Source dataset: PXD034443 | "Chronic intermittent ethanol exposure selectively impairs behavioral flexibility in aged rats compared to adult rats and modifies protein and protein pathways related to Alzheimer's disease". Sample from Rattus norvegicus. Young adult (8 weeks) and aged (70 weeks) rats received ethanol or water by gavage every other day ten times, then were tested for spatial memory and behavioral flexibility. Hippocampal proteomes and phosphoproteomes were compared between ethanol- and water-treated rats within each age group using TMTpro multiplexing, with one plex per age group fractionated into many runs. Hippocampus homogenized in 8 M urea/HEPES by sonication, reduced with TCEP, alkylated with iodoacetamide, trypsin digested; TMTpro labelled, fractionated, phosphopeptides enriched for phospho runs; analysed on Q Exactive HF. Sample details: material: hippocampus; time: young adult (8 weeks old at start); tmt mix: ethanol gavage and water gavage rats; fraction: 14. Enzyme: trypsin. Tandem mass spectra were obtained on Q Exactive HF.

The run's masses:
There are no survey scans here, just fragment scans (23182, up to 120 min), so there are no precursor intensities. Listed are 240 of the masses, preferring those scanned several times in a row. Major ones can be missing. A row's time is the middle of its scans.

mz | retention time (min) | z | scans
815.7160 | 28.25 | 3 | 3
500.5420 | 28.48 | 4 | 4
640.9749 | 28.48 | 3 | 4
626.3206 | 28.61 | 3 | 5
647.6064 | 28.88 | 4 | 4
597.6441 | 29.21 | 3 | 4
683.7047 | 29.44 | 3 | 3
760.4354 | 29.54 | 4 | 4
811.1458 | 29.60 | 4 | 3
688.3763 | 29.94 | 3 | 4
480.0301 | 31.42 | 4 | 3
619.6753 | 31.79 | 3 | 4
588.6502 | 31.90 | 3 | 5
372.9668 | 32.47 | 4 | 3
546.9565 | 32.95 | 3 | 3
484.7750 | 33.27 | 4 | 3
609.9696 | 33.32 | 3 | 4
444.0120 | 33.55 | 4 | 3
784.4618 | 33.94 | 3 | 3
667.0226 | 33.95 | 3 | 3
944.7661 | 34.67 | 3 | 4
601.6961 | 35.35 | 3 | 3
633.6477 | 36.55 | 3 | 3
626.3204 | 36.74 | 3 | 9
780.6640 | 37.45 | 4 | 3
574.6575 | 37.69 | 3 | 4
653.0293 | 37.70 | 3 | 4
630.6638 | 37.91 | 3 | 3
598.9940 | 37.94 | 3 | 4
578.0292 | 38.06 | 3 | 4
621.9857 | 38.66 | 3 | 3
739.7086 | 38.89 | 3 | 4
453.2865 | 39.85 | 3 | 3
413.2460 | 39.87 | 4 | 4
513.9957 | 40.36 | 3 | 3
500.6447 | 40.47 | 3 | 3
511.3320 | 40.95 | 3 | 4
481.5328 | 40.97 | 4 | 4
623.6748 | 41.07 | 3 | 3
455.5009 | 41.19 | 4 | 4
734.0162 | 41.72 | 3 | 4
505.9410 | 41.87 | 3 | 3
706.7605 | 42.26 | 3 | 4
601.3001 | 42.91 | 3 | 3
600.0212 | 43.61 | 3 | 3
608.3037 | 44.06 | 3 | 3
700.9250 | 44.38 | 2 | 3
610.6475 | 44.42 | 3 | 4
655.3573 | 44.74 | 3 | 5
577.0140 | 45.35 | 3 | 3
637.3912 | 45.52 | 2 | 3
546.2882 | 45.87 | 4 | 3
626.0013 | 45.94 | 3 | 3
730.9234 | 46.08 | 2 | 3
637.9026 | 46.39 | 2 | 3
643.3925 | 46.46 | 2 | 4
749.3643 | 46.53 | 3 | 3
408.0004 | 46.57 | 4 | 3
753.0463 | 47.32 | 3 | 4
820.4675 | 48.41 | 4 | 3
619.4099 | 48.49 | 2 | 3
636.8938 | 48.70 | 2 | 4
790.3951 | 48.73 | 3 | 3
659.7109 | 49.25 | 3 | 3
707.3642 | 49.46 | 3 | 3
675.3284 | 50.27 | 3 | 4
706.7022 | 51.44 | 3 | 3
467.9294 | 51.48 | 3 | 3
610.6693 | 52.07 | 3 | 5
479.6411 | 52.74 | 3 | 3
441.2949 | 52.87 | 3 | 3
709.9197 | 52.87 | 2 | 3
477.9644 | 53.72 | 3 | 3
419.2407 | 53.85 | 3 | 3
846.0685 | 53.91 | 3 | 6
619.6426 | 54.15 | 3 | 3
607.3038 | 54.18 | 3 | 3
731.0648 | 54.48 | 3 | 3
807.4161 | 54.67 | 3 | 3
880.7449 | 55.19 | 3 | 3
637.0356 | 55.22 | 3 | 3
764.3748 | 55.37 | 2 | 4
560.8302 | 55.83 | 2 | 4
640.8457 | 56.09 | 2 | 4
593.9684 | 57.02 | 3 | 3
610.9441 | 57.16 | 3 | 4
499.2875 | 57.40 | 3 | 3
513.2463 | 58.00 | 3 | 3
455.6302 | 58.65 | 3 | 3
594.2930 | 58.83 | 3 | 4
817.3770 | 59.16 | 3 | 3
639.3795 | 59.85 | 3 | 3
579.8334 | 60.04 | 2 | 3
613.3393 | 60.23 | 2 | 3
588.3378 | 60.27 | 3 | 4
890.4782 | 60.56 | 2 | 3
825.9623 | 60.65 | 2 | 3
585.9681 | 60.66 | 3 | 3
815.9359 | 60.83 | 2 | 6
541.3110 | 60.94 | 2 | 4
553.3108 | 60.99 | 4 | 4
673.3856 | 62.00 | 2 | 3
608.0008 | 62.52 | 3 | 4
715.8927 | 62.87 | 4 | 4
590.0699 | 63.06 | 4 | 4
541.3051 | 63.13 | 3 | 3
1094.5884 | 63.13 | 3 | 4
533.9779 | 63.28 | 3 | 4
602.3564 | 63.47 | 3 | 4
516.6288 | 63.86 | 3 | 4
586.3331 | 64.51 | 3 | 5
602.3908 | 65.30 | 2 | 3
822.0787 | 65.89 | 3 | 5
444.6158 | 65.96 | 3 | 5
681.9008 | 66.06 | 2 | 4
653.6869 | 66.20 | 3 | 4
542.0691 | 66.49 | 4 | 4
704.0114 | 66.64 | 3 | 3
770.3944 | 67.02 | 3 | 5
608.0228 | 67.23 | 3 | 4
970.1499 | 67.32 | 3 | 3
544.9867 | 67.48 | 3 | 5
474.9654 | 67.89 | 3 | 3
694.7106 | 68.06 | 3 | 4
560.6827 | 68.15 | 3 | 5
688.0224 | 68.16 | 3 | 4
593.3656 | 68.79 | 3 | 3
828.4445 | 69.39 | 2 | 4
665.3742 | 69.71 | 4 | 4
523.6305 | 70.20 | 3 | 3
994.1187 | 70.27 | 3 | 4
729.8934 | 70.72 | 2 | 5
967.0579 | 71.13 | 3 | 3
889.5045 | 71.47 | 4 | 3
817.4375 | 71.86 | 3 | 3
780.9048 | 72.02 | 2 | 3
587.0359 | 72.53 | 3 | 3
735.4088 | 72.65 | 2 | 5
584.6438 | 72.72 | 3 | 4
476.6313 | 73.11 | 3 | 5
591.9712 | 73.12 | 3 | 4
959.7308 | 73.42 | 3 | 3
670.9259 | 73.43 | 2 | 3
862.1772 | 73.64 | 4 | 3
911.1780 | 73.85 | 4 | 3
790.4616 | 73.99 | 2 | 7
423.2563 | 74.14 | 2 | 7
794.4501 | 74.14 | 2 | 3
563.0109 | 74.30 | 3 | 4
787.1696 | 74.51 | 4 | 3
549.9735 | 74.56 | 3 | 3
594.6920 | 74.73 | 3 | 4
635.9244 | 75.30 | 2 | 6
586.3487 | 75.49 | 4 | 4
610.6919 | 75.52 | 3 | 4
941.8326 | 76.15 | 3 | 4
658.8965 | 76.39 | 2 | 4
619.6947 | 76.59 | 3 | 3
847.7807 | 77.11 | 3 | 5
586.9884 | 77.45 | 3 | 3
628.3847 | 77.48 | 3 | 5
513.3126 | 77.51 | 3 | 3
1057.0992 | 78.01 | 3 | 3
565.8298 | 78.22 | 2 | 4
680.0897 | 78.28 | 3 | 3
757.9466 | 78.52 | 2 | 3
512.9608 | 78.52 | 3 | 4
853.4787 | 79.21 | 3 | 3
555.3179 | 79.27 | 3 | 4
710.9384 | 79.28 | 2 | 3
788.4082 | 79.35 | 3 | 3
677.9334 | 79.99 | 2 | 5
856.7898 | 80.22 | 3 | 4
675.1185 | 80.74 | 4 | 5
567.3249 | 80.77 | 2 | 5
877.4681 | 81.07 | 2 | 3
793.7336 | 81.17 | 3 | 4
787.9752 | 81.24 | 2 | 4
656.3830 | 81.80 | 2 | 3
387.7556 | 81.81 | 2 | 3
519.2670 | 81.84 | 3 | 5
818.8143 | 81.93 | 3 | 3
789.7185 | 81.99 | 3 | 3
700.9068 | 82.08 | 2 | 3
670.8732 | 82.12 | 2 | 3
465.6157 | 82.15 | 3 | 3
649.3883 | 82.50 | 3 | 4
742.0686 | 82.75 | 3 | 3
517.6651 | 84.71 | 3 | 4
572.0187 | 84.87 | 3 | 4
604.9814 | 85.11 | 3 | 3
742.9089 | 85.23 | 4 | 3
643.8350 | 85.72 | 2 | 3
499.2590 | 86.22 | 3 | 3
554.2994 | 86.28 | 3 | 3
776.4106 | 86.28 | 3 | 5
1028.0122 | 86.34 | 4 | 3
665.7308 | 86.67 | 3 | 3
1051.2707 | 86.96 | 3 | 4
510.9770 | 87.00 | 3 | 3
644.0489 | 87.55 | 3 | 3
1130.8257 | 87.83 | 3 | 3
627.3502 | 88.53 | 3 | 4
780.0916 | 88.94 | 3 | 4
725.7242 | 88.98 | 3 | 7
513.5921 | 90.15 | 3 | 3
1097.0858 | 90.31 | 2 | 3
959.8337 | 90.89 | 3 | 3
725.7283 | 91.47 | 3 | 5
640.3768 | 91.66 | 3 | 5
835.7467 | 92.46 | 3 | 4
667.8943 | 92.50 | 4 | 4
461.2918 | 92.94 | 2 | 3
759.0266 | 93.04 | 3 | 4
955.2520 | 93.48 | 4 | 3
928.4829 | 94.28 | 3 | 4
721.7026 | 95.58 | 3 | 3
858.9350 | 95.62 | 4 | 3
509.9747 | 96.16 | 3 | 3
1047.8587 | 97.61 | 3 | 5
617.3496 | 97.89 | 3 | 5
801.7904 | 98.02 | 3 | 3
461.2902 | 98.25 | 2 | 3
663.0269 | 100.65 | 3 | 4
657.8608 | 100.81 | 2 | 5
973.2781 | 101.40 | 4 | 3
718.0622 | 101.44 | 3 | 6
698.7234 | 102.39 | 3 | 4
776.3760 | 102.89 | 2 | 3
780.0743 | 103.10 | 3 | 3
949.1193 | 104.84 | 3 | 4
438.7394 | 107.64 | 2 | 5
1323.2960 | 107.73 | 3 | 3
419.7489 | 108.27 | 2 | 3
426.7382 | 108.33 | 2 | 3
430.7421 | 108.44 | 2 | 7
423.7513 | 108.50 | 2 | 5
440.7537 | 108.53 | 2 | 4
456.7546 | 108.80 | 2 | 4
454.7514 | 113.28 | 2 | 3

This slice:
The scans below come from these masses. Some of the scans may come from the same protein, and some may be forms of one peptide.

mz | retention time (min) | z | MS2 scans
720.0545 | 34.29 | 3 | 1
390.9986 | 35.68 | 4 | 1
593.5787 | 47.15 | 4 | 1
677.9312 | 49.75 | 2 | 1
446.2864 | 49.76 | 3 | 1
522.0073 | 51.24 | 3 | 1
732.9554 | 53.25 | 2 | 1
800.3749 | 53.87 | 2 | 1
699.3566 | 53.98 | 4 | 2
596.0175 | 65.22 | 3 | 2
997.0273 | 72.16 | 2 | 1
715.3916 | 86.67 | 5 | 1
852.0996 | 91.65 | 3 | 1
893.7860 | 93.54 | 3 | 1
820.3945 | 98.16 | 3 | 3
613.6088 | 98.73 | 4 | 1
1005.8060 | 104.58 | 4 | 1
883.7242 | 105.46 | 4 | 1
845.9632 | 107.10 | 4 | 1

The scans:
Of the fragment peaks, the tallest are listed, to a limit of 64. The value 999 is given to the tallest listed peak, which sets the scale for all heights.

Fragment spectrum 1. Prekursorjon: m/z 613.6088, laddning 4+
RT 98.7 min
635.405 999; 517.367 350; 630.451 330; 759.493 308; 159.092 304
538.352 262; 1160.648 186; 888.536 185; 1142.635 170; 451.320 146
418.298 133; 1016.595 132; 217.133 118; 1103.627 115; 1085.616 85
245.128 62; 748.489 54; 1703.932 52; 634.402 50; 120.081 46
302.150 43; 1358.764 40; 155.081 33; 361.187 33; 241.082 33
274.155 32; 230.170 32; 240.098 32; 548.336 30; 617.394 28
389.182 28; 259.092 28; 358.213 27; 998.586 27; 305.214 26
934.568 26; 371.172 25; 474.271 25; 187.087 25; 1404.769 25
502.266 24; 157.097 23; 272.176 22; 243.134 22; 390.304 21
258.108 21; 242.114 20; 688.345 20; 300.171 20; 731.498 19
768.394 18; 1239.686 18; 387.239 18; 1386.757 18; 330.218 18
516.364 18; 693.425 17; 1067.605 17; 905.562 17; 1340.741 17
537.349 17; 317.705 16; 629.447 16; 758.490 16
Candidate: (tmtpro)-LVIEEQSGPFIWIPSK(tmtpro)
How sure: 0.99
Protein: Disks large homolog 2 (Dlg2, Q63622)
Fragment assignments: 635.405 = y3, 517.367 = b2, 630.451 = b3, 759.493 = b4, 159.092 = imm. W, 538.352 = y2, 1160.648 = b8, 888.536 = b5, 1142.635 = b8-H2O, 451.320 = y1, 418.298 = b1, 1016.595 = b6, 217.133 = internal PF-CO, 1103.627 = b7, 1085.616 = b7-H2O, 245.128 = internal PF, 748.489 = y4, 1703.932 = b12, 120.081 = imm. F, 302.150 = internal GPF, 155.081 = internal GP, 241.082 = internal EE-H2O, 240.098 = internal EQ-H2O, 617.394 = y3-H2O, 389.182 = internal SGPF, 259.092 = internal EE, 358.213 = internal PFI, 998.586 = b6-H2O, 305.214 = cleaved tag, 934.568 = y5, 1404.769 = b10, 272.176 = internal IW-CO, 243.134 = internal IE, 390.304 = a1, 258.108 = internal EQ, 242.114 = internal SGP, 300.171 = internal IW, 731.498 = a4, 1239.686 = b9-H2O, 1386.757 = b10-H2O

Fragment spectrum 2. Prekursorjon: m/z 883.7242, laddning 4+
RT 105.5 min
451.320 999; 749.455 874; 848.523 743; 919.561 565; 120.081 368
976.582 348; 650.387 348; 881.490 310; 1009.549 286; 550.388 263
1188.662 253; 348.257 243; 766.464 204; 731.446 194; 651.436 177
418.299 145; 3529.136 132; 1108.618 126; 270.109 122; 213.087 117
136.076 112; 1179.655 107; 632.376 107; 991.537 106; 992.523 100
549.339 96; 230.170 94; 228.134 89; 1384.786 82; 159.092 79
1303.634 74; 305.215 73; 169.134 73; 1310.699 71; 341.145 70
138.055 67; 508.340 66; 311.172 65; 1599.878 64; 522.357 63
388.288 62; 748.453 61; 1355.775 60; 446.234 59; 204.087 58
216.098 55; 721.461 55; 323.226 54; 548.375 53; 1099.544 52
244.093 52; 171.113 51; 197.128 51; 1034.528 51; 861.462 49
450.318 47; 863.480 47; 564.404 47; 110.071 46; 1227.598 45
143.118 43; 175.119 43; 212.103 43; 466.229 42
Candidate: (tmtpro)-LMTVVAGPDPVNTTFLNFMAVQDDTVK(tmtpro)
How sure: 0.99
Protein: 1-phosphatidylinositol 4,5-bisphosphate phosphodiesterase beta-3 (Plcb3, Q99JE6)
Fragment assignments: 451.320 = y1, 749.455 = b4, 848.523 = b5, 919.561 = b6, 120.081 = imm. F, 976.582 = b7, 650.387 = b3, 881.490 = y5, 1009.549 = y6, 550.388 = y2, 1188.662 = b9, 766.464 = y4, 731.446 = b4-H2O, 651.436 = y3, 418.299 = b1, 1108.618 = y7, 270.109 = internal GPD, 213.087 = internal PD, 1179.655 = y8, 632.376 = b3-H2O, 991.537 = y6-H2O, 992.523 = y6-NH3, 549.339 = b2, 228.134 = internal LN, 1384.786 = b11, 305.215 = cleaved tag, 169.134 = internal PV-CO, 1310.699 = y9, 341.145 = internal AGPD, 311.172 = internal PVN, 1599.878 = b13, 748.453 = y4-H2O, 216.098 = internal NT, 721.461 = a4, 244.093 = internal QD, 171.113 = internal VA, 197.128 = internal PV, 863.480 = y5-H2O, 143.118 = internal VA-CO

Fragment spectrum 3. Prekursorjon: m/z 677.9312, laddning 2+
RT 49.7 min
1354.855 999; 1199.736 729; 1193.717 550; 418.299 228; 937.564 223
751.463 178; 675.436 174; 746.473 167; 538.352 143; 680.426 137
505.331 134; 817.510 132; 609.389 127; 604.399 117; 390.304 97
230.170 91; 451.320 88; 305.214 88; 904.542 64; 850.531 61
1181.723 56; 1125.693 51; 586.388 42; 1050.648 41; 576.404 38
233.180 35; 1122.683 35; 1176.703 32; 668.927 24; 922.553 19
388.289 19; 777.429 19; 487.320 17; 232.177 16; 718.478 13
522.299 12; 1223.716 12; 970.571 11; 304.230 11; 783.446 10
Candidate: (tmtpro)-ISVAAASK(tmtpro)
How sure: 0.99
Protein: Proteasome subunit beta type-5 (Psmb5, P28075)
Fragment assignments: 1354.855 = precursor, 418.299 = b1, 937.564 = y7, 751.463 = y5, 675.436 = b4, 746.473 = b5, 538.352 = y2, 680.426 = y4, 505.331 = b2, 817.510 = b6, 609.389 = y3, 604.399 = b3, 390.304 = a1, 451.320 = y1, 305.214 = cleaved tag, 904.542 = b7, 850.531 = y6, 586.388 = b3-H2O, 576.404 = a3, 668.927 = precursor-H2O++, 487.320 = b2-H2O, 718.478 = a5

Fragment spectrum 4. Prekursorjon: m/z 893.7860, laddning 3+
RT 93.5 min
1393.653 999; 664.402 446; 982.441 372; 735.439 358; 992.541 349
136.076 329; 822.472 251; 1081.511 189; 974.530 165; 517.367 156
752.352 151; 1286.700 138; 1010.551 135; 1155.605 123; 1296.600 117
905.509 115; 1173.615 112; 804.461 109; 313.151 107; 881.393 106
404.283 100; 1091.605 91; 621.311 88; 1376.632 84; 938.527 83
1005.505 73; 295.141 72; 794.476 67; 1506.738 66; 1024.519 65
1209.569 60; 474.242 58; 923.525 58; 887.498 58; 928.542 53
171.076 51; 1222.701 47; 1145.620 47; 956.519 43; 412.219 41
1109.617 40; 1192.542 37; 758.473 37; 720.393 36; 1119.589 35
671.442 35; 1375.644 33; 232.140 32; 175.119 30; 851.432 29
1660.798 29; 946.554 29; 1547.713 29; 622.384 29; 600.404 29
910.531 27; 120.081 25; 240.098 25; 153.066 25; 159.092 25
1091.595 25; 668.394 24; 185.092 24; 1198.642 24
Candidate: (tmtpro)-VLM(ox)ASTSYLPSQVTEMFNQGR
How sure: 0.99
Protein: WD repeat domain phosphoinositide-interacting protein 2 (Wipi2, Q6AY57)
Fragment assignments: 1393.653 = y12, 664.402 = b3, 982.441 = y8, 735.439 = b4, 992.541 = b7-H2O, 136.076 = imm. Y, 822.472 = b5, 1081.511 = y9, 517.367 = b2, 752.352 = y6, 1286.700 = b9, 1010.551 = b7, 1155.605 = b8-H2O, 1296.600 = y11, 905.509 = b6-H2O, 1173.615 = b8, 804.461 = b5-H2O, 313.151 = internal PSQ, 881.393 = y7, 404.283 = b1, 621.311 = y5, 1376.632 = y12-NH3, 295.141 = internal PSQ-H2O, 794.476 = a5, 1506.738 = y13, 1209.569 = y10, 474.242 = y4, 923.525 = b6, 1222.701 = b9-CH4SO, 1145.620 = a8, 412.219 = internal PSQV, 1109.617 = b8-CH4SO, 1192.542 = y10-NH3, 758.473 = b5-CH4SO, 671.442 = b4-CH4SO, 1375.644 = y12-H2O, 232.140 = y2, 175.119 = y1, 946.554 = b7-CH4SO, 600.404 = b3-CH4SO, 120.081 = imm. F, 185.092 = internal PS

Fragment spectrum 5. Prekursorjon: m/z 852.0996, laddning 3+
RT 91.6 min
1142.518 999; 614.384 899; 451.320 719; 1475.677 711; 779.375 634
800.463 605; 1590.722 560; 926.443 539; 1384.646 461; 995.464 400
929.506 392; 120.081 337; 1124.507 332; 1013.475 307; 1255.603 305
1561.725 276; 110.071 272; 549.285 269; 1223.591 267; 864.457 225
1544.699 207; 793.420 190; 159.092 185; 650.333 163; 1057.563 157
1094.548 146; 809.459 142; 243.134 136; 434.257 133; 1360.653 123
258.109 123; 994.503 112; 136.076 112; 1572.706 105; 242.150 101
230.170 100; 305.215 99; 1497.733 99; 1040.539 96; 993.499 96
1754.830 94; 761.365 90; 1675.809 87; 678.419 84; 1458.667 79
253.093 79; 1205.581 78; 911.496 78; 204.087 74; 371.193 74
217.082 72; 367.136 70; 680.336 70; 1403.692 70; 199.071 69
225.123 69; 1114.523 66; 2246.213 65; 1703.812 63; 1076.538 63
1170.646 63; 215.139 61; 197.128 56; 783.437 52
Candidate: (tmtpro)-EN(deam)TEFSELELQEWYK(tmtpro)
How sure: 0.99
Protein: Neuron-specific calcium-binding protein hippocalcin (Hpca, P84076)
Fragment assignments: 1142.518 = b7, 614.384 = y2, 451.320 = y1, 779.375 = b4, 800.463 = y3, 926.443 = b5, 1384.646 = b9, 995.464 = b6-H2O, 929.506 = y4, 120.081 = imm. F, 1124.507 = b7-H2O, 1013.475 = b6, 1255.603 = b8, 549.285 = b2, 159.092 = imm. W, 650.333 = b3, 1057.563 = y5, 243.134 = internal EL, 434.257 = b1, 258.109 = internal QE, 994.503 = y13-H2O++, 136.076 = imm. Y, 242.150 = internal LQ, 305.215 = cleaved tag, 1497.733 = b10, 1040.539 = y5-NH3, 1754.830 = b12, 761.365 = b4-H2O, 911.496 = y4-H2O, 371.193 = internal ELQ, 217.082 = internal N(deam)T, 199.071 = internal N(deam)T-H2O, 225.123 = internal EL-H2O, 1114.523 = a7, 1170.646 = y6, 215.139 = internal EL-CO, 783.437 = y3-NH3

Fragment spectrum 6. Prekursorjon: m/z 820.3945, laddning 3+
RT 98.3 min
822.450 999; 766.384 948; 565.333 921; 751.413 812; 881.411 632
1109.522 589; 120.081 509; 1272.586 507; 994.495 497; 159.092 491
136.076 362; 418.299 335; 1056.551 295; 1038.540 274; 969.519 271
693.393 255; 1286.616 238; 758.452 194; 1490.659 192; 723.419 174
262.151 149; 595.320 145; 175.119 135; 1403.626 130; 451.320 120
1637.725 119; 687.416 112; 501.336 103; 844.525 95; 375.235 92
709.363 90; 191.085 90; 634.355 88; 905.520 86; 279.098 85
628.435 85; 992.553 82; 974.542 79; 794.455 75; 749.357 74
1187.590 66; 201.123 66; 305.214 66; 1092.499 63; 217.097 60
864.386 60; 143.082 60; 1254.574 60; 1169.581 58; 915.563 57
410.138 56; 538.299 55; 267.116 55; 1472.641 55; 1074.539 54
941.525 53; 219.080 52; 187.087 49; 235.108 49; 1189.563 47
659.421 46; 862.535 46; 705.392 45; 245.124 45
Candidate: (tmtpro)-LM(ox)WAFSMYDLDGNGYISR
How sure: 0.99
Protein: Neuron-specific calcium-binding protein hippocalcin (Hpca, P84076)
Fragment assignments: 822.450 = b4, 766.384 = y7, 565.333 = b2, 751.413 = b3, 881.411 = y8, 1109.522 = y10, 120.081 = imm. F, 1272.586 = y11, 994.495 = y9, 159.092 = imm. W, 136.076 = imm. Y, 418.299 = b1, 1056.551 = b6, 1038.540 = b6-H2O, 969.519 = b5, 758.452 = b4-CH4SO, 1490.659 = y13, 723.419 = a3, 262.151 = y2, 595.320 = y5, 175.119 = y1, 1403.626 = y12, 1637.725 = y14, 687.416 = b3-CH4SO, 501.336 = b2-CH4SO, 375.235 = y3, 709.363 = y6, 191.085 = internal SM-CO, 905.520 = b5-CH4SO, 279.098 = internal YD, 992.553 = b6-CH4SO, 794.455 = a4, 749.357 = y7-NH3, 1187.590 = b7, 201.123 = internal IS, 305.214 = cleaved tag, 1092.499 = y10-NH3, 217.097 = internal FS-H2O, 864.386 = y8-NH3, 1254.574 = y11-H2O, 1169.581 = b7-H2O, 410.138 = internal MYD, 538.299 = y4, 1472.641 = y13-H2O, 941.525 = a5, 219.080 = internal SM, 235.108 = internal FS, 245.124 = y2-NH3

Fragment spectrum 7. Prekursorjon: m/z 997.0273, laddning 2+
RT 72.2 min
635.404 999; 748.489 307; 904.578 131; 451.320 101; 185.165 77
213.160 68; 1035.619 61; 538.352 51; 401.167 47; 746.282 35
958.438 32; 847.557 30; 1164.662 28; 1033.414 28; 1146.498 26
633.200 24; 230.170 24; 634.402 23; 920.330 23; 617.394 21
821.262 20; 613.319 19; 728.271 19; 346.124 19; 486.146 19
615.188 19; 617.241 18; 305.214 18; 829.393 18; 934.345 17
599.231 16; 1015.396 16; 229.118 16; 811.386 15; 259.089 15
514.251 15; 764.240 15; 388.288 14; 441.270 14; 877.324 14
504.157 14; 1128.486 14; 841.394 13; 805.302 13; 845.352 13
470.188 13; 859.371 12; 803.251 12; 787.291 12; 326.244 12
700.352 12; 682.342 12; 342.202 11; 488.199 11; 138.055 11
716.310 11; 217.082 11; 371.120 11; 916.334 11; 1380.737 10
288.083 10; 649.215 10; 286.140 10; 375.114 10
Candidate: VILDGDSEEMGVIPSK(tmtpro)
How sure: 0.99
Protein: Disks large homolog 2 (Dlg2, Q63622)
Fragment assignments: 635.404 = y3, 748.489 = y4, 904.578 = y6, 451.320 = y1, 185.165 = a2, 213.160 = b2, 1035.619 = y7, 538.352 = y2, 401.167 = internal LDGD, 958.438 = b9, 847.557 = y5, 1164.662 = y8, 1146.498 = b11, 617.394 = y3-H2O, 613.319 = b6, 346.124 = internal SEE, 305.214 = cleaved tag, 829.393 = b8, 229.118 = internal LD, 811.386 = b8-H2O, 441.270 = b4, 1128.486 = b11-H2O, 326.244 = b3, 700.352 = b7, 682.342 = b7-H2O, 342.202 = internal ILD, 217.082 = internal SE, 1380.737 = y10, 288.083 = internal DGD, 286.140 = internal LDG, 375.114 = internal DGDS

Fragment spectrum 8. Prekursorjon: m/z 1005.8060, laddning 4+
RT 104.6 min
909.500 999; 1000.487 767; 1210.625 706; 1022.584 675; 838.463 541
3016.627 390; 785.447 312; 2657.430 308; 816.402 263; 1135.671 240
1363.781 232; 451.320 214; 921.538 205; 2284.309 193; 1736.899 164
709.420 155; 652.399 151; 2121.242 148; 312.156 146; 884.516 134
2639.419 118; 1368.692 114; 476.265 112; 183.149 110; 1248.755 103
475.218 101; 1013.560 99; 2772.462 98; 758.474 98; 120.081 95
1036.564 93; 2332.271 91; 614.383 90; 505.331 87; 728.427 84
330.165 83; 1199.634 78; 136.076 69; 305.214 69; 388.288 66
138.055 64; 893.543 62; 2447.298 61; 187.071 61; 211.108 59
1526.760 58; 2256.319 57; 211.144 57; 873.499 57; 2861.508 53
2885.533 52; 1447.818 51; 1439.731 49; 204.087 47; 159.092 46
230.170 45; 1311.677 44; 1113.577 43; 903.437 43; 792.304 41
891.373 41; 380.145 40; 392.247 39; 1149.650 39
Candidate: (tmtpro)-SIFGEALLIDPLDK(tmtpro)YPLSAGTPLPSPQDLMGR
How sure: 0.99
Protein: 1-phosphatidylinositol 4,5-bisphosphate phosphodiesterase beta-3 (Plcb3, Q99JE6)
Fragment assignments: 909.500 = b6, 1000.487 = y9, 1210.625 = y11, 1022.584 = b7, 838.463 = b5, 2657.430 = y22, 816.402 = y7, 1135.671 = b8, 1363.781 = b10, 921.538 = internal PLDK(tmtpro)Y, 2284.309 = b15, 1736.899 = y17, 709.420 = b4, 652.399 = b3, 2121.242 = b14, 2639.419 = y22-H2O, 1368.692 = y13, 476.265 = y4, 183.149 = internal PL-CO, 1248.755 = b9, 2772.462 = y23, 758.474 = internal PLDK(tmtpro), 120.081 = imm. F, 2332.271 = y19, 505.331 = b2, 136.076 = imm. Y, 305.214 = cleaved tag, 2447.298 = y20, 187.071 = internal GE, 1526.760 = y15, 2256.319 = a15, 211.144 = internal PL, 2885.533 = y24, 1439.731 = y14, 1311.677 = y12, 1113.577 = y10, 903.437 = y8, 392.247 = b1

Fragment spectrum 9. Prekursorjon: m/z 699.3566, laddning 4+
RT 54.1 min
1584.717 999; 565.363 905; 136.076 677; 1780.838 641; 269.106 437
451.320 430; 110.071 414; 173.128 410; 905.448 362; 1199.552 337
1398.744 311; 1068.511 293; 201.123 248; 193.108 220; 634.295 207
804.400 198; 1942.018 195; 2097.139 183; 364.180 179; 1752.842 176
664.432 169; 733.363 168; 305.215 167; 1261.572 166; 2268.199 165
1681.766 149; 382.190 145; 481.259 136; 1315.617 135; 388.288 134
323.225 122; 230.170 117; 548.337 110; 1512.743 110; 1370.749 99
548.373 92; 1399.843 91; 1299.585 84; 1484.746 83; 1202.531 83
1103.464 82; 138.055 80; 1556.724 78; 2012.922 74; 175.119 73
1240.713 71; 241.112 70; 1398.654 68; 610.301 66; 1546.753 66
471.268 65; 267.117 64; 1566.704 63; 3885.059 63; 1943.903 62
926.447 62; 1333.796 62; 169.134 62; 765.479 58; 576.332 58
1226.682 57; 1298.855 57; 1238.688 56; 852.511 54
Candidate: HMLVEDDYTRPPEPVYSTVNK(tmtpro)
How sure: 0.90
Protein: Disks large homolog 2 (Dlg2, Q63622)
Fragment assignments: 565.363 = y2, 136.076 = imm. Y, 269.106 = b2, 451.320 = y1, 110.071 = imm. H, 364.180 = b3-H2O, 664.432 = y3, 305.215 = cleaved tag, 382.190 = b3, 481.259 = b4, 548.337 = y2-NH3, 2012.922 = b17-NH3, 241.112 = a2, 610.301 = b5, 765.479 = y4, 852.511 = y5

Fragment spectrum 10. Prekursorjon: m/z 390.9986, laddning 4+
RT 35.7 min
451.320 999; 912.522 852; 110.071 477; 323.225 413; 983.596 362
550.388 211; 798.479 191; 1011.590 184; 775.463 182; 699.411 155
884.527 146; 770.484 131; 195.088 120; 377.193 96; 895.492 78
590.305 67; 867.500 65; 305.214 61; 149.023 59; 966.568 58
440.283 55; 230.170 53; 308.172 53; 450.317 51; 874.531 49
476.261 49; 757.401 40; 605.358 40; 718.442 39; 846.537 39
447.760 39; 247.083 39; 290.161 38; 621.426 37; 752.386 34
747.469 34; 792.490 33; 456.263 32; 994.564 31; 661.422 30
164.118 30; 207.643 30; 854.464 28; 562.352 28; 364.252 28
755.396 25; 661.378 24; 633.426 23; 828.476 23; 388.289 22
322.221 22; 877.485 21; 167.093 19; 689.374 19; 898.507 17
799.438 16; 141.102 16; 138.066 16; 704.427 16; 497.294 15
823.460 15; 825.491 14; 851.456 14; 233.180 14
Candidate: (tmtpro)-HGLSVNVVK(tmtpro)
How sure: 0.98
Protein: WD repeat and FYVE domain-containing protein 3 (Wdfy3, A0A8I6A7K7)
Fragment assignments: 451.320 = y1, 912.522 = b6, 110.071 = imm. H, 983.596 = a7, 550.388 = y2, 798.479 = b5, 1011.590 = b7, 699.411 = b4, 884.527 = a6, 770.484 = a5, 895.492 = b6-NH3, 305.214 = cleaved tag, 447.760 = b6-H2O++, 994.564 = b7-NH3, 497.294 = b7-H2O++

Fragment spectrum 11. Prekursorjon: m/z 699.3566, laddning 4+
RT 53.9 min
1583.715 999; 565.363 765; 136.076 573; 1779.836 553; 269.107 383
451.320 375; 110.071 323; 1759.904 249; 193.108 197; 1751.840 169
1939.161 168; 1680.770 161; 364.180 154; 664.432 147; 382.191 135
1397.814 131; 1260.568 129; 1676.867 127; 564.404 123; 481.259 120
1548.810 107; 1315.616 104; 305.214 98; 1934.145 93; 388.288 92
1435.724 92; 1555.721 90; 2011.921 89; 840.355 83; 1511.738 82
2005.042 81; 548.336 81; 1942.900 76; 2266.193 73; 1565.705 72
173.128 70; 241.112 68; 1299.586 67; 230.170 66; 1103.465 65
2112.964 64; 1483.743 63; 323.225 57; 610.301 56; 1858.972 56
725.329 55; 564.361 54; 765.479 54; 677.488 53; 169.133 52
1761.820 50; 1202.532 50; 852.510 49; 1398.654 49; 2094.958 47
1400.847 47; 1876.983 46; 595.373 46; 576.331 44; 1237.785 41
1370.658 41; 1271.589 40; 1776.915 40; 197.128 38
Same precursor as scan 9 and at about the same time. Recurring here: that scan's b3, b4, b5, y1, y2, y3, y4 and y5.
Candidate: HMLVEDDYTRPPEPVYSTVNK(tmtpro)
How sure: 0.99
Protein: Disks large homolog 2 (Dlg2, Q63622)
Fragment assignments: 1583.715 = b13, 565.363 = y2, 136.076 = imm. Y, 1779.836 = b15, 269.107 = b2, 451.320 = y1, 110.071 = imm. H, 1751.840 = a15, 1680.770 = b14, 364.180 = b3-H2O, 664.432 = y3, 382.191 = b3, 1260.568 = b10, 481.259 = b4, 305.214 = cleaved tag, 1555.721 = a13, 2011.921 = b17-H2O, 840.355 = b7, 548.336 = y2-NH3, 1942.900 = b16, 1565.705 = b13-H2O, 241.112 = a2, 2112.964 = b18-H2O, 610.301 = b5, 725.329 = b6, 765.479 = y4, 169.133 = internal PV-CO, 1761.820 = b15-H2O, 852.510 = y5, 197.128 = internal PV

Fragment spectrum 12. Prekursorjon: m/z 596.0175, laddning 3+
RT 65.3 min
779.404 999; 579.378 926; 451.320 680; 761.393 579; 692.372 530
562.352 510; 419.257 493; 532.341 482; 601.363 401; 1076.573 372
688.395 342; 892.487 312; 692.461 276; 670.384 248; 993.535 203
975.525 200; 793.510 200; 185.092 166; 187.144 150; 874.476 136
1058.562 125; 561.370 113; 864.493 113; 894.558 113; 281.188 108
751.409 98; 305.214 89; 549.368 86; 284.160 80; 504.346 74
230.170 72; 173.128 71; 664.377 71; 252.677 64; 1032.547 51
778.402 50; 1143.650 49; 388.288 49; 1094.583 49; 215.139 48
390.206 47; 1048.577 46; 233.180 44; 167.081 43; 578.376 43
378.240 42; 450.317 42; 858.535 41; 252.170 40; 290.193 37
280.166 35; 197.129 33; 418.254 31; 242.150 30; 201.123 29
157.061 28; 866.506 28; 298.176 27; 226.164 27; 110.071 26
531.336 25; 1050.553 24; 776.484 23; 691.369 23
Candidate: (tmtpro)-NIC(cam)SLTTIQK(tmtpro)
How sure: 0.99
Protein: WD repeat domain phosphoinositide-interacting protein 2 (Wipi2, Q6AY57)
Fragment assignments: 779.404 = b4, 579.378 = y2, 451.320 = y1, 761.393 = b4-H2O, 692.372 = b3, 562.352 = y2-NH3, 419.257 = b1, 532.341 = b2, 1076.573 = b7-H2O, 892.487 = b5, 692.461 = y3, 993.535 = b6, 975.525 = b6-H2O, 793.510 = y4, 187.144 = internal LT-CO, 874.476 = b5-H2O, 561.370 = y2-H2O, 864.493 = a5, 894.558 = y5, 751.409 = a4, 305.214 = cleaved tag, 504.346 = a2, 173.128 = internal SL-CO, 664.377 = a3, 1094.583 = b7, 215.139 = internal LT, 290.193 = y2++, 197.129 = internal LT-H2O, 242.150 = internal IQ, 201.123 = internal SL, 226.164 = y1++, 776.484 = y4-NH3

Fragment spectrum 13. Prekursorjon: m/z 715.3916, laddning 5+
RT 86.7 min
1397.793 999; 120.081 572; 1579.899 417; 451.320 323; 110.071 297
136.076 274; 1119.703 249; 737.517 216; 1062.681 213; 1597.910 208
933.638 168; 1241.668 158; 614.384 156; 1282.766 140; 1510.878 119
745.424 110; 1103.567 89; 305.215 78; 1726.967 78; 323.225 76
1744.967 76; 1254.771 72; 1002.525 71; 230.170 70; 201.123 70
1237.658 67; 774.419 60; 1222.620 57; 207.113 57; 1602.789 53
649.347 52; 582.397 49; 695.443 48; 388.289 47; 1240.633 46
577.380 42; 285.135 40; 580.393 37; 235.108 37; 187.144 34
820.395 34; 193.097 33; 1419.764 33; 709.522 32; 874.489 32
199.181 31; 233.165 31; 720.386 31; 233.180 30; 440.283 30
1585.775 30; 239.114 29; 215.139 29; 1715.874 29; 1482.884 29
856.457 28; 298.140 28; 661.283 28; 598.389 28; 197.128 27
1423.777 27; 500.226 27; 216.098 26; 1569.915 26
Candidate: (tmtpro)-K(tmtpro)PVEGYDISFLITNFHTEQMYK(tmtpro)
How sure: 0.99
Protein: Actin-related protein 2/3 complex subunit 4 (Arpc4, A0ABK0LGG8)
Fragment assignments: 1397.793 = b7, 120.081 = imm. F, 1579.899 = b9-H2O, 451.320 = y1, 110.071 = imm. H, 136.076 = imm. Y, 1119.703 = b5, 737.517 = b1, 1062.681 = b4, 1597.910 = b9, 933.638 = b3, 614.384 = y2, 1282.766 = b6, 1510.878 = b8, 745.424 = y3, 1103.567 = y6, 305.215 = cleaved tag, 1726.967 = b10-H2O, 1744.967 = b10, 1254.771 = a6, 1002.525 = y5, 201.123 = internal IS, 1222.620 = y7-H2O, 207.113 = internal SF-CO, 1602.789 = y10, 1240.633 = y7, 285.135 = internal FH, 235.108 = internal SF, 187.144 = internal IT-CO, 709.522 = a1, 1585.775 = y10-NH3, 239.114 = internal HT, 215.139 = internal IT, 1715.874 = y11, 1482.884 = a8, 856.457 = y4-NH3, 661.283 = internal PVEGYD, 197.128 = internal PV, 500.226 = internal TNFH, 216.098 = internal TN, 1569.915 = a9

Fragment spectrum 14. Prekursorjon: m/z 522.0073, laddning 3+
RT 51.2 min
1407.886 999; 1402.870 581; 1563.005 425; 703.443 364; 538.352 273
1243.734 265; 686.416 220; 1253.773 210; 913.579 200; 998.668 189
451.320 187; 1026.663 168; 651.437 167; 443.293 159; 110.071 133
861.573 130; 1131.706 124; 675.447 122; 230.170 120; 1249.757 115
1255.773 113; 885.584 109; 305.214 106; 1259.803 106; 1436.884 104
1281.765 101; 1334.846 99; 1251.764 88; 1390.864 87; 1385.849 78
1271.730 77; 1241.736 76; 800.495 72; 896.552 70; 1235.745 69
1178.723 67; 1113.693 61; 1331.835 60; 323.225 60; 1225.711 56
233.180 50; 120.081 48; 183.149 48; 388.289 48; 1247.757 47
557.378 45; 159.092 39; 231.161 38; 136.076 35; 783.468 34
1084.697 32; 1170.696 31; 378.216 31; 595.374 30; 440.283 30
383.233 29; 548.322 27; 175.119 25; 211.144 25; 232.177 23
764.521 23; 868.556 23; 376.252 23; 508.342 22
Candidate: (tmtpro)-RLEPIISK(tmtpro)
How sure: 0.99
Protein: Aldehyde oxidase 1 (Aox1, Q9Z0U5)
Fragment assignments: 703.443 = b3, 538.352 = y2, 686.416 = b3-NH3, 913.579 = b5, 998.668 = a6, 451.320 = y1, 1026.663 = b6, 651.437 = y3, 861.573 = y5, 675.447 = a3, 885.584 = a5, 305.214 = cleaved tag, 800.495 = b4, 896.552 = b5-NH3, 1113.693 = b7, 557.378 = b2-NH3, 231.161 = b1++, 783.468 = b4-NH3, 764.521 = y4

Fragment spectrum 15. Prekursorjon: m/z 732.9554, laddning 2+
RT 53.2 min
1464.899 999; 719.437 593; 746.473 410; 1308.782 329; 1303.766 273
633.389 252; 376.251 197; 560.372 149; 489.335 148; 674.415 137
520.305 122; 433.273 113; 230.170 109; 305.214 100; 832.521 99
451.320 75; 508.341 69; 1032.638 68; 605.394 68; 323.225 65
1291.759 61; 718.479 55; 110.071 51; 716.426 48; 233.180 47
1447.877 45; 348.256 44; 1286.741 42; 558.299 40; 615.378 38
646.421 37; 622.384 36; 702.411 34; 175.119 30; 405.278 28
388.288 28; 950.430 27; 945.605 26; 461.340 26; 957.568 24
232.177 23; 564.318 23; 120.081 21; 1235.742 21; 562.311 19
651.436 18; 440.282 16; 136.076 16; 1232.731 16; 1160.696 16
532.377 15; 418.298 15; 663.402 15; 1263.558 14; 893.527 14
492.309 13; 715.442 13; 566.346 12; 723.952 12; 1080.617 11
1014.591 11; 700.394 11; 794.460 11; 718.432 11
Candidate: (tmtpro)-QSLLPNGK(tmtpro)
How sure: 0.99
Protein: non-specific serine/threonine protein kinase (Mark4, A0A0G2JTD8)
Fragment assignments: 1464.899 = precursor, 719.437 = y4, 746.473 = b4, 633.389 = b3, 520.305 = b2, 433.273 = b1, 305.214 = cleaved tag, 832.521 = y5, 451.320 = y1, 508.341 = y2, 1032.638 = y7, 605.394 = a3, 718.479 = a4, 615.378 = b3-H2O, 622.384 = y3, 702.411 = y4-NH3, 405.278 = a1, 945.605 = y6, 957.568 = b6, 492.309 = a2, 723.952 = precursor-H2O++, 1014.591 = b7

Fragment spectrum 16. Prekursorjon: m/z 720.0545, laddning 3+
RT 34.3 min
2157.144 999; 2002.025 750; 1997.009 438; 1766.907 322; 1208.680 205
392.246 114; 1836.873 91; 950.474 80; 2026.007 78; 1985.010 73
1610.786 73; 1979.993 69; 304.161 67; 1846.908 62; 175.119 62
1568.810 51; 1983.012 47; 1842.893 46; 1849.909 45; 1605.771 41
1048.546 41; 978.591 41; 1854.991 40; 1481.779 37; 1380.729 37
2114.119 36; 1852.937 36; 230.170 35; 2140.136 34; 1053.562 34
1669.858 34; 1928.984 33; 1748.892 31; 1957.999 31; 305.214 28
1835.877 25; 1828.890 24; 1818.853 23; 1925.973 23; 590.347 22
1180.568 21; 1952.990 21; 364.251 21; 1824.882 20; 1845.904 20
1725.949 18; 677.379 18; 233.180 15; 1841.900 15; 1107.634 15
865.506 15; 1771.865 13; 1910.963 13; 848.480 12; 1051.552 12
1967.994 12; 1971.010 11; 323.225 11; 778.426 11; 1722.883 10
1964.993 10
Candidate: (tmtpro)-SPTSTGDTELK(tmtpro)EER
How sure: 0.99
Protein: non-specific serine/threonine protein kinase (Mark4, A0A0G2JTD8)
Fragment assignments: 1766.907 = y13, 1208.680 = y7, 392.246 = b1, 950.474 = b7, 304.161 = y2, 175.119 = y1, 1568.810 = y11, 978.591 = y5, 1854.991 = b12, 1481.779 = y10, 1380.729 = y9, 1669.858 = y12, 1748.892 = y13-H2O, 305.214 = cleaved tag, 590.347 = b3, 1180.568 = b9, 364.251 = a1, 1725.949 = b11, 677.379 = b4, 1107.634 = y6, 865.506 = y4, 848.480 = y4-NH3, 778.426 = b5

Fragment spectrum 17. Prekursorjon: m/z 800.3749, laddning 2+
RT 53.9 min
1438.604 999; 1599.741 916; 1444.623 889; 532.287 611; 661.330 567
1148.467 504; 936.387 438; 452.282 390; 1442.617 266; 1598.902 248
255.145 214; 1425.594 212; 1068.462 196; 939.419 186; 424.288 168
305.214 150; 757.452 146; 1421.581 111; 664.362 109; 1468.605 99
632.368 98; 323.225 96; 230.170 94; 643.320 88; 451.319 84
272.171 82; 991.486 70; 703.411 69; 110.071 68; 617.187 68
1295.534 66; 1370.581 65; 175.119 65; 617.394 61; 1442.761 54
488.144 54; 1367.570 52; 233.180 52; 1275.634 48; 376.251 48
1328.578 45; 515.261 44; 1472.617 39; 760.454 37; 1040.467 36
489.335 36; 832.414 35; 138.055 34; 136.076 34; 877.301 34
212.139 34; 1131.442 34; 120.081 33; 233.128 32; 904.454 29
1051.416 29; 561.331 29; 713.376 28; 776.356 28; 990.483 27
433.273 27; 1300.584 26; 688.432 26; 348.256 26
Candidate: (tmtpro)-FPDC(cam)DEPYPR
How sure: 0.99
Protein: Frizzled-3 (Fzd3, A6K6J1)
Fragment assignments: 1599.741 = precursor, 532.287 = y4, 661.330 = y5, 1148.467 = y9, 936.387 = y7, 452.282 = b1, 255.145 = y2-NH3, 1068.462 = b6, 939.419 = b5, 424.288 = a1, 305.214 = cleaved tag, 664.362 = b3, 643.320 = y5-H2O, 272.171 = y2, 617.187 = internal PDC(cam)DE, 175.119 = y1, 488.144 = internal PDC(cam)D, 1328.578 = b8, 515.261 = y4-NH3, 1040.467 = a6, 136.076 = imm. Y, 1131.442 = y9-NH3, 120.081 = imm. F, 1051.416 = y8, 776.356 = y6, 1300.584 = a8

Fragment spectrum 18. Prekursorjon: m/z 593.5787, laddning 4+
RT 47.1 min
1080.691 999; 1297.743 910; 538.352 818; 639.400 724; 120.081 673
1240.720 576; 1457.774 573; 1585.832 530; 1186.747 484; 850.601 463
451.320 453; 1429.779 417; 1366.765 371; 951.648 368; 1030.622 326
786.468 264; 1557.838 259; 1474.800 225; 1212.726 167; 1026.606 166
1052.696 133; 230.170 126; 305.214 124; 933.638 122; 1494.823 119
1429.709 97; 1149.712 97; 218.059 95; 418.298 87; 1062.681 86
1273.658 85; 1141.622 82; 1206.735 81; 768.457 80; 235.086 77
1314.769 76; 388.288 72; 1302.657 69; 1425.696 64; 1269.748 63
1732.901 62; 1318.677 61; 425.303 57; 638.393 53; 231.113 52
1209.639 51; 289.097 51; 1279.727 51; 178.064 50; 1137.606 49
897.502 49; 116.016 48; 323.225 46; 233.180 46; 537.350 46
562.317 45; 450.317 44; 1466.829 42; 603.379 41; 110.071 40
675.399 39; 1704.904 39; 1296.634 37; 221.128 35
Candidate: (tmtpro)-LK(tmtpro)TEC(cam)GC(cam)QFTSK(tmtpro)
How sure: 0.99
Protein: Cullin-3 (Cul3, B5DF89)
Fragment assignments: 1080.691 = b4, 1297.743 = b6, 538.352 = y2, 639.400 = y3, 120.081 = imm. F, 1240.720 = b5, 1457.774 = b7, 1585.832 = b8, 850.601 = b2, 451.320 = y1, 1429.779 = a7, 951.648 = b3, 786.468 = y4, 1557.838 = a8, 1212.726 = a5, 1052.696 = a4, 305.214 = cleaved tag, 933.638 = b3-H2O, 218.059 = internal C(cam)G, 418.298 = b1, 1062.681 = b4-H2O, 768.457 = y4-H2O, 1269.748 = a6, 1732.901 = b9, 289.097 = internal C(cam)Q, 1279.727 = b6-H2O, 897.502 = y5-NH3, 1704.904 = a9

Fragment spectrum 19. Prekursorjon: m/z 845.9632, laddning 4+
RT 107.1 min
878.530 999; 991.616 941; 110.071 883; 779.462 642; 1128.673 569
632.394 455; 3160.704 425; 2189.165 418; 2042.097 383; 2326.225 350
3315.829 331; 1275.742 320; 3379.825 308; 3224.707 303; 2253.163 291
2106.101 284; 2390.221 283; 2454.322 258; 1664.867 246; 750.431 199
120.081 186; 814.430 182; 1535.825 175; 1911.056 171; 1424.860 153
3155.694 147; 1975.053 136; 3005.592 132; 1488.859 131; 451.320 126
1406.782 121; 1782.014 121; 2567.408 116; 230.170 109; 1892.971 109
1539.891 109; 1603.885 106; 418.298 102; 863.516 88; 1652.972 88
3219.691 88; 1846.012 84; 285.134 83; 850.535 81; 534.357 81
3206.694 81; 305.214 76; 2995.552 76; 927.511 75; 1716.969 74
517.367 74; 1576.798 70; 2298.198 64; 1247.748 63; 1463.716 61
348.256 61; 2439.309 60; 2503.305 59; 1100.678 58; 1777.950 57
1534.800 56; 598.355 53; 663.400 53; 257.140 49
Candidate: (tmtpro)-LVDFVIHFMEEIDK(tmtpro)EISEM(ox)K(tmtpro)
How sure: 0.99
Protein: Actin-related protein 2/3 complex subunit 4 (Arpc4, A0ABK0LGG8)
Fragment assignments: 878.530 = b5, 991.616 = b6, 110.071 = imm. H, 779.462 = b4, 1128.673 = b7, 632.394 = b3, 2189.165 = y13-CH4SO, 2042.097 = y12-CH4SO, 2326.225 = y14-CH4SO, 1275.742 = b8, 2253.163 = y13, 2106.101 = y12, 2390.221 = y14, 2454.322 = b15, 1664.867 = b11, 750.431 = y4-CH4SO, 120.081 = imm. F, 814.430 = y4, 1535.825 = b10, 1911.056 = y11-CH4SO, 1424.860 = y7-CH4SO, 1975.053 = y11, 1488.859 = y7, 451.320 = y1, 1406.782 = b9, 1782.014 = y10-CH4SO, 2567.408 = b16, 1892.971 = b13, 1539.891 = y8-CH4SO, 1603.885 = y8, 418.298 = b1, 863.516 = y5-CH4SO, 1652.972 = y9-CH4SO, 1846.012 = y10, 285.134 = internal HF, 850.535 = a5, 534.357 = y2-CH4SO, 305.214 = cleaved tag, 927.511 = y5, 1716.969 = y9, 517.367 = b2, 1247.748 = a8, 2439.309 = y15-CH4SO, 2503.305 = y15, 1100.678 = a7, 1777.950 = b12, 598.355 = y2, 663.400 = y3-CH4SO, 257.140 = internal HF-CO

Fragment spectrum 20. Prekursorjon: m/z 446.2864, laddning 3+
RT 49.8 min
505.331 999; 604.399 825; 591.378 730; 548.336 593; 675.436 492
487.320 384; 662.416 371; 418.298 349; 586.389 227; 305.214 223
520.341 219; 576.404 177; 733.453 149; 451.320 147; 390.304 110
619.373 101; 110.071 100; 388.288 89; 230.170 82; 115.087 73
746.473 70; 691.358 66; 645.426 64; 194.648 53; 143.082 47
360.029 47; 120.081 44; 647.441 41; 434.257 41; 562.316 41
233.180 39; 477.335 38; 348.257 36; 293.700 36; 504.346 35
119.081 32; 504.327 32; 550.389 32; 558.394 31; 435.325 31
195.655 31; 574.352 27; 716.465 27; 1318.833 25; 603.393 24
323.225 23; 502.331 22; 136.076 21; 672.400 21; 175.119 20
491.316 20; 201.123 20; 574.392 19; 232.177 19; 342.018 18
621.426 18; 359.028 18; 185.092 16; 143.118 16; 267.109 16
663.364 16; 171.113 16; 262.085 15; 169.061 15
Relative to scan 3, the neutral mass is about 18.01 Da lighter. Recurring here: scan 3's b1, b2, b3, b4, b5 and y1. Shifted by that mass: that scan's y2 to 520.341, y3 to 591.378, y4 to 662.416, y5 to 733.453.
Candidate: (tmtpro)-ISVAAAS(-h2o)K(tmtpro)
How sure: 0.90
Protein: Proteasome subunit beta type-5 (Psmb5, P28075)
Fragment assignments: 505.331 = b2, 604.399 = b3, 591.378 = y3, 675.436 = b4, 487.320 = b2-H2O, 662.416 = y4, 418.298 = b1, 586.389 = b3-H2O, 305.214 = cleaved tag, 520.341 = y2, 576.404 = a3, 733.453 = y5, 451.320 = y1, 390.304 = a1, 115.087 = internal AA-CO, 746.473 = b5, 143.082 = internal AA, 647.441 = a4, 477.335 = a2, 574.352 = y3-NH3, 502.331 = y2-H2O, 143.118 = internal VA-CO, 171.113 = internal VA

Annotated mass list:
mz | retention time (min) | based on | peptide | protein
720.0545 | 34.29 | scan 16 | (tmtpro)-SPTSTGDTELK(tmtpro)EER | Mark4
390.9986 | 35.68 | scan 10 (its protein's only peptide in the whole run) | (tmtpro)-HGLSVNVVK(tmtpro) | Wdfy3 (rests on one peptide)
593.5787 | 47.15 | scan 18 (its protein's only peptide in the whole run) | (tmtpro)-LK(tmtpro)TEC(cam)GC(cam)QFTSK(tmtpro) | Cul3 (rests on one peptide)
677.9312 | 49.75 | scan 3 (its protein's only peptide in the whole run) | (tmtpro)-ISVAAASK(tmtpro) | Psmb5 (rests on one peptide)
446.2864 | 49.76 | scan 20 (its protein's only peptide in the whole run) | (tmtpro)-ISVAAAS(-h2o)K(tmtpro) | Psmb5 (rests on one peptide)
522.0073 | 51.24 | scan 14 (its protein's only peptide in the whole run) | (tmtpro)-RLEPIISK(tmtpro) | Aox1 (rests on one peptide)
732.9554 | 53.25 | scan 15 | (tmtpro)-QSLLPNGK(tmtpro) | Mark4
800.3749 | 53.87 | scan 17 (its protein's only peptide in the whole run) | (tmtpro)-FPDC(cam)DEPYPR | Fzd3 (rests on one peptide)
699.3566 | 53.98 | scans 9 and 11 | HMLVEDDYTRPPEPVYSTVNK(tmtpro) | Dlg2
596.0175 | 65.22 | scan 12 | (tmtpro)-NIC(cam)SLTTIQK(tmtpro) | Wipi2
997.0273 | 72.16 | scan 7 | VILDGDSEEMGVIPSK(tmtpro) | Dlg2
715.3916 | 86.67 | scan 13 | (tmtpro)-K(tmtpro)PVEGYDISFLITNFHTEQMYK(tmtpro) | Arpc4
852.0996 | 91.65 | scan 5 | (tmtpro)-EN(deam)TEFSELELQEWYK(tmtpro) | Hpca
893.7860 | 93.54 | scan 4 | (tmtpro)-VLM(ox)ASTSYLPSQVTEMFNQGR | Wipi2
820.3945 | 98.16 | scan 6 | (tmtpro)-LM(ox)WAFSMYDLDGNGYISR | Hpca
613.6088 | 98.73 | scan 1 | (tmtpro)-LVIEEQSGPFIWIPSK(tmtpro) | Dlg2
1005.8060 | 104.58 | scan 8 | (tmtpro)-SIFGEALLIDPLDK(tmtpro)YPLSAGTPLPSPQDLMGR | Plcb3
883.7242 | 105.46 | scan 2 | (tmtpro)-LMTVVAGPDPVNTTFLNFMAVQDDTVK(tmtpro) | Plcb3
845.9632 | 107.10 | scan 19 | (tmtpro)-LVDFVIHFMEEIDK(tmtpro)EISEM(ox)K(tmtpro) | Arpc4

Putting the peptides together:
- Scans 1, 7, 9 and 11: 3 peptides of Disks large homolog 2 (Dlg2, Q63622). These scans cover residues 333-353, 584-599 and 834-849 of its 852 residues.
- Scans 2 and 8: 2 peptides of 1-phosphatidylinositol 4,5-bisphosphate phosphodiesterase beta-3 (Plcb3, Q99JE6). These scans cover residues 103-129 and 429-460 of its 1234 residues.
- Scans 4 and 12: 2 peptides of WD repeat domain phosphoinositide-interacting protein 2 (Wipi2, Q6AY57). These scans cover residues 280-300 and 314-323 of its 445 residues.
- Scans 5 and 6: 2 peptides of Neuron-specific calcium-binding protein hippocalcin (Hpca, P84076). These scans cover residues 18-32 and 101-118 of its 193 residues.
- Scans 13 and 19: 2 peptides of Actin-related protein 2/3 complex subunit 4 (Arpc4, A0ABK0LGG8). These scans cover residues 106-127 and 130-149 of its 174 residues.
- Scans 15 and 16: 2 peptides of non-specific serine/threonine protein kinase (Mark4, A0A0G2JTD8). These scans cover residues 438-451 and 523-530 of its 692 residues.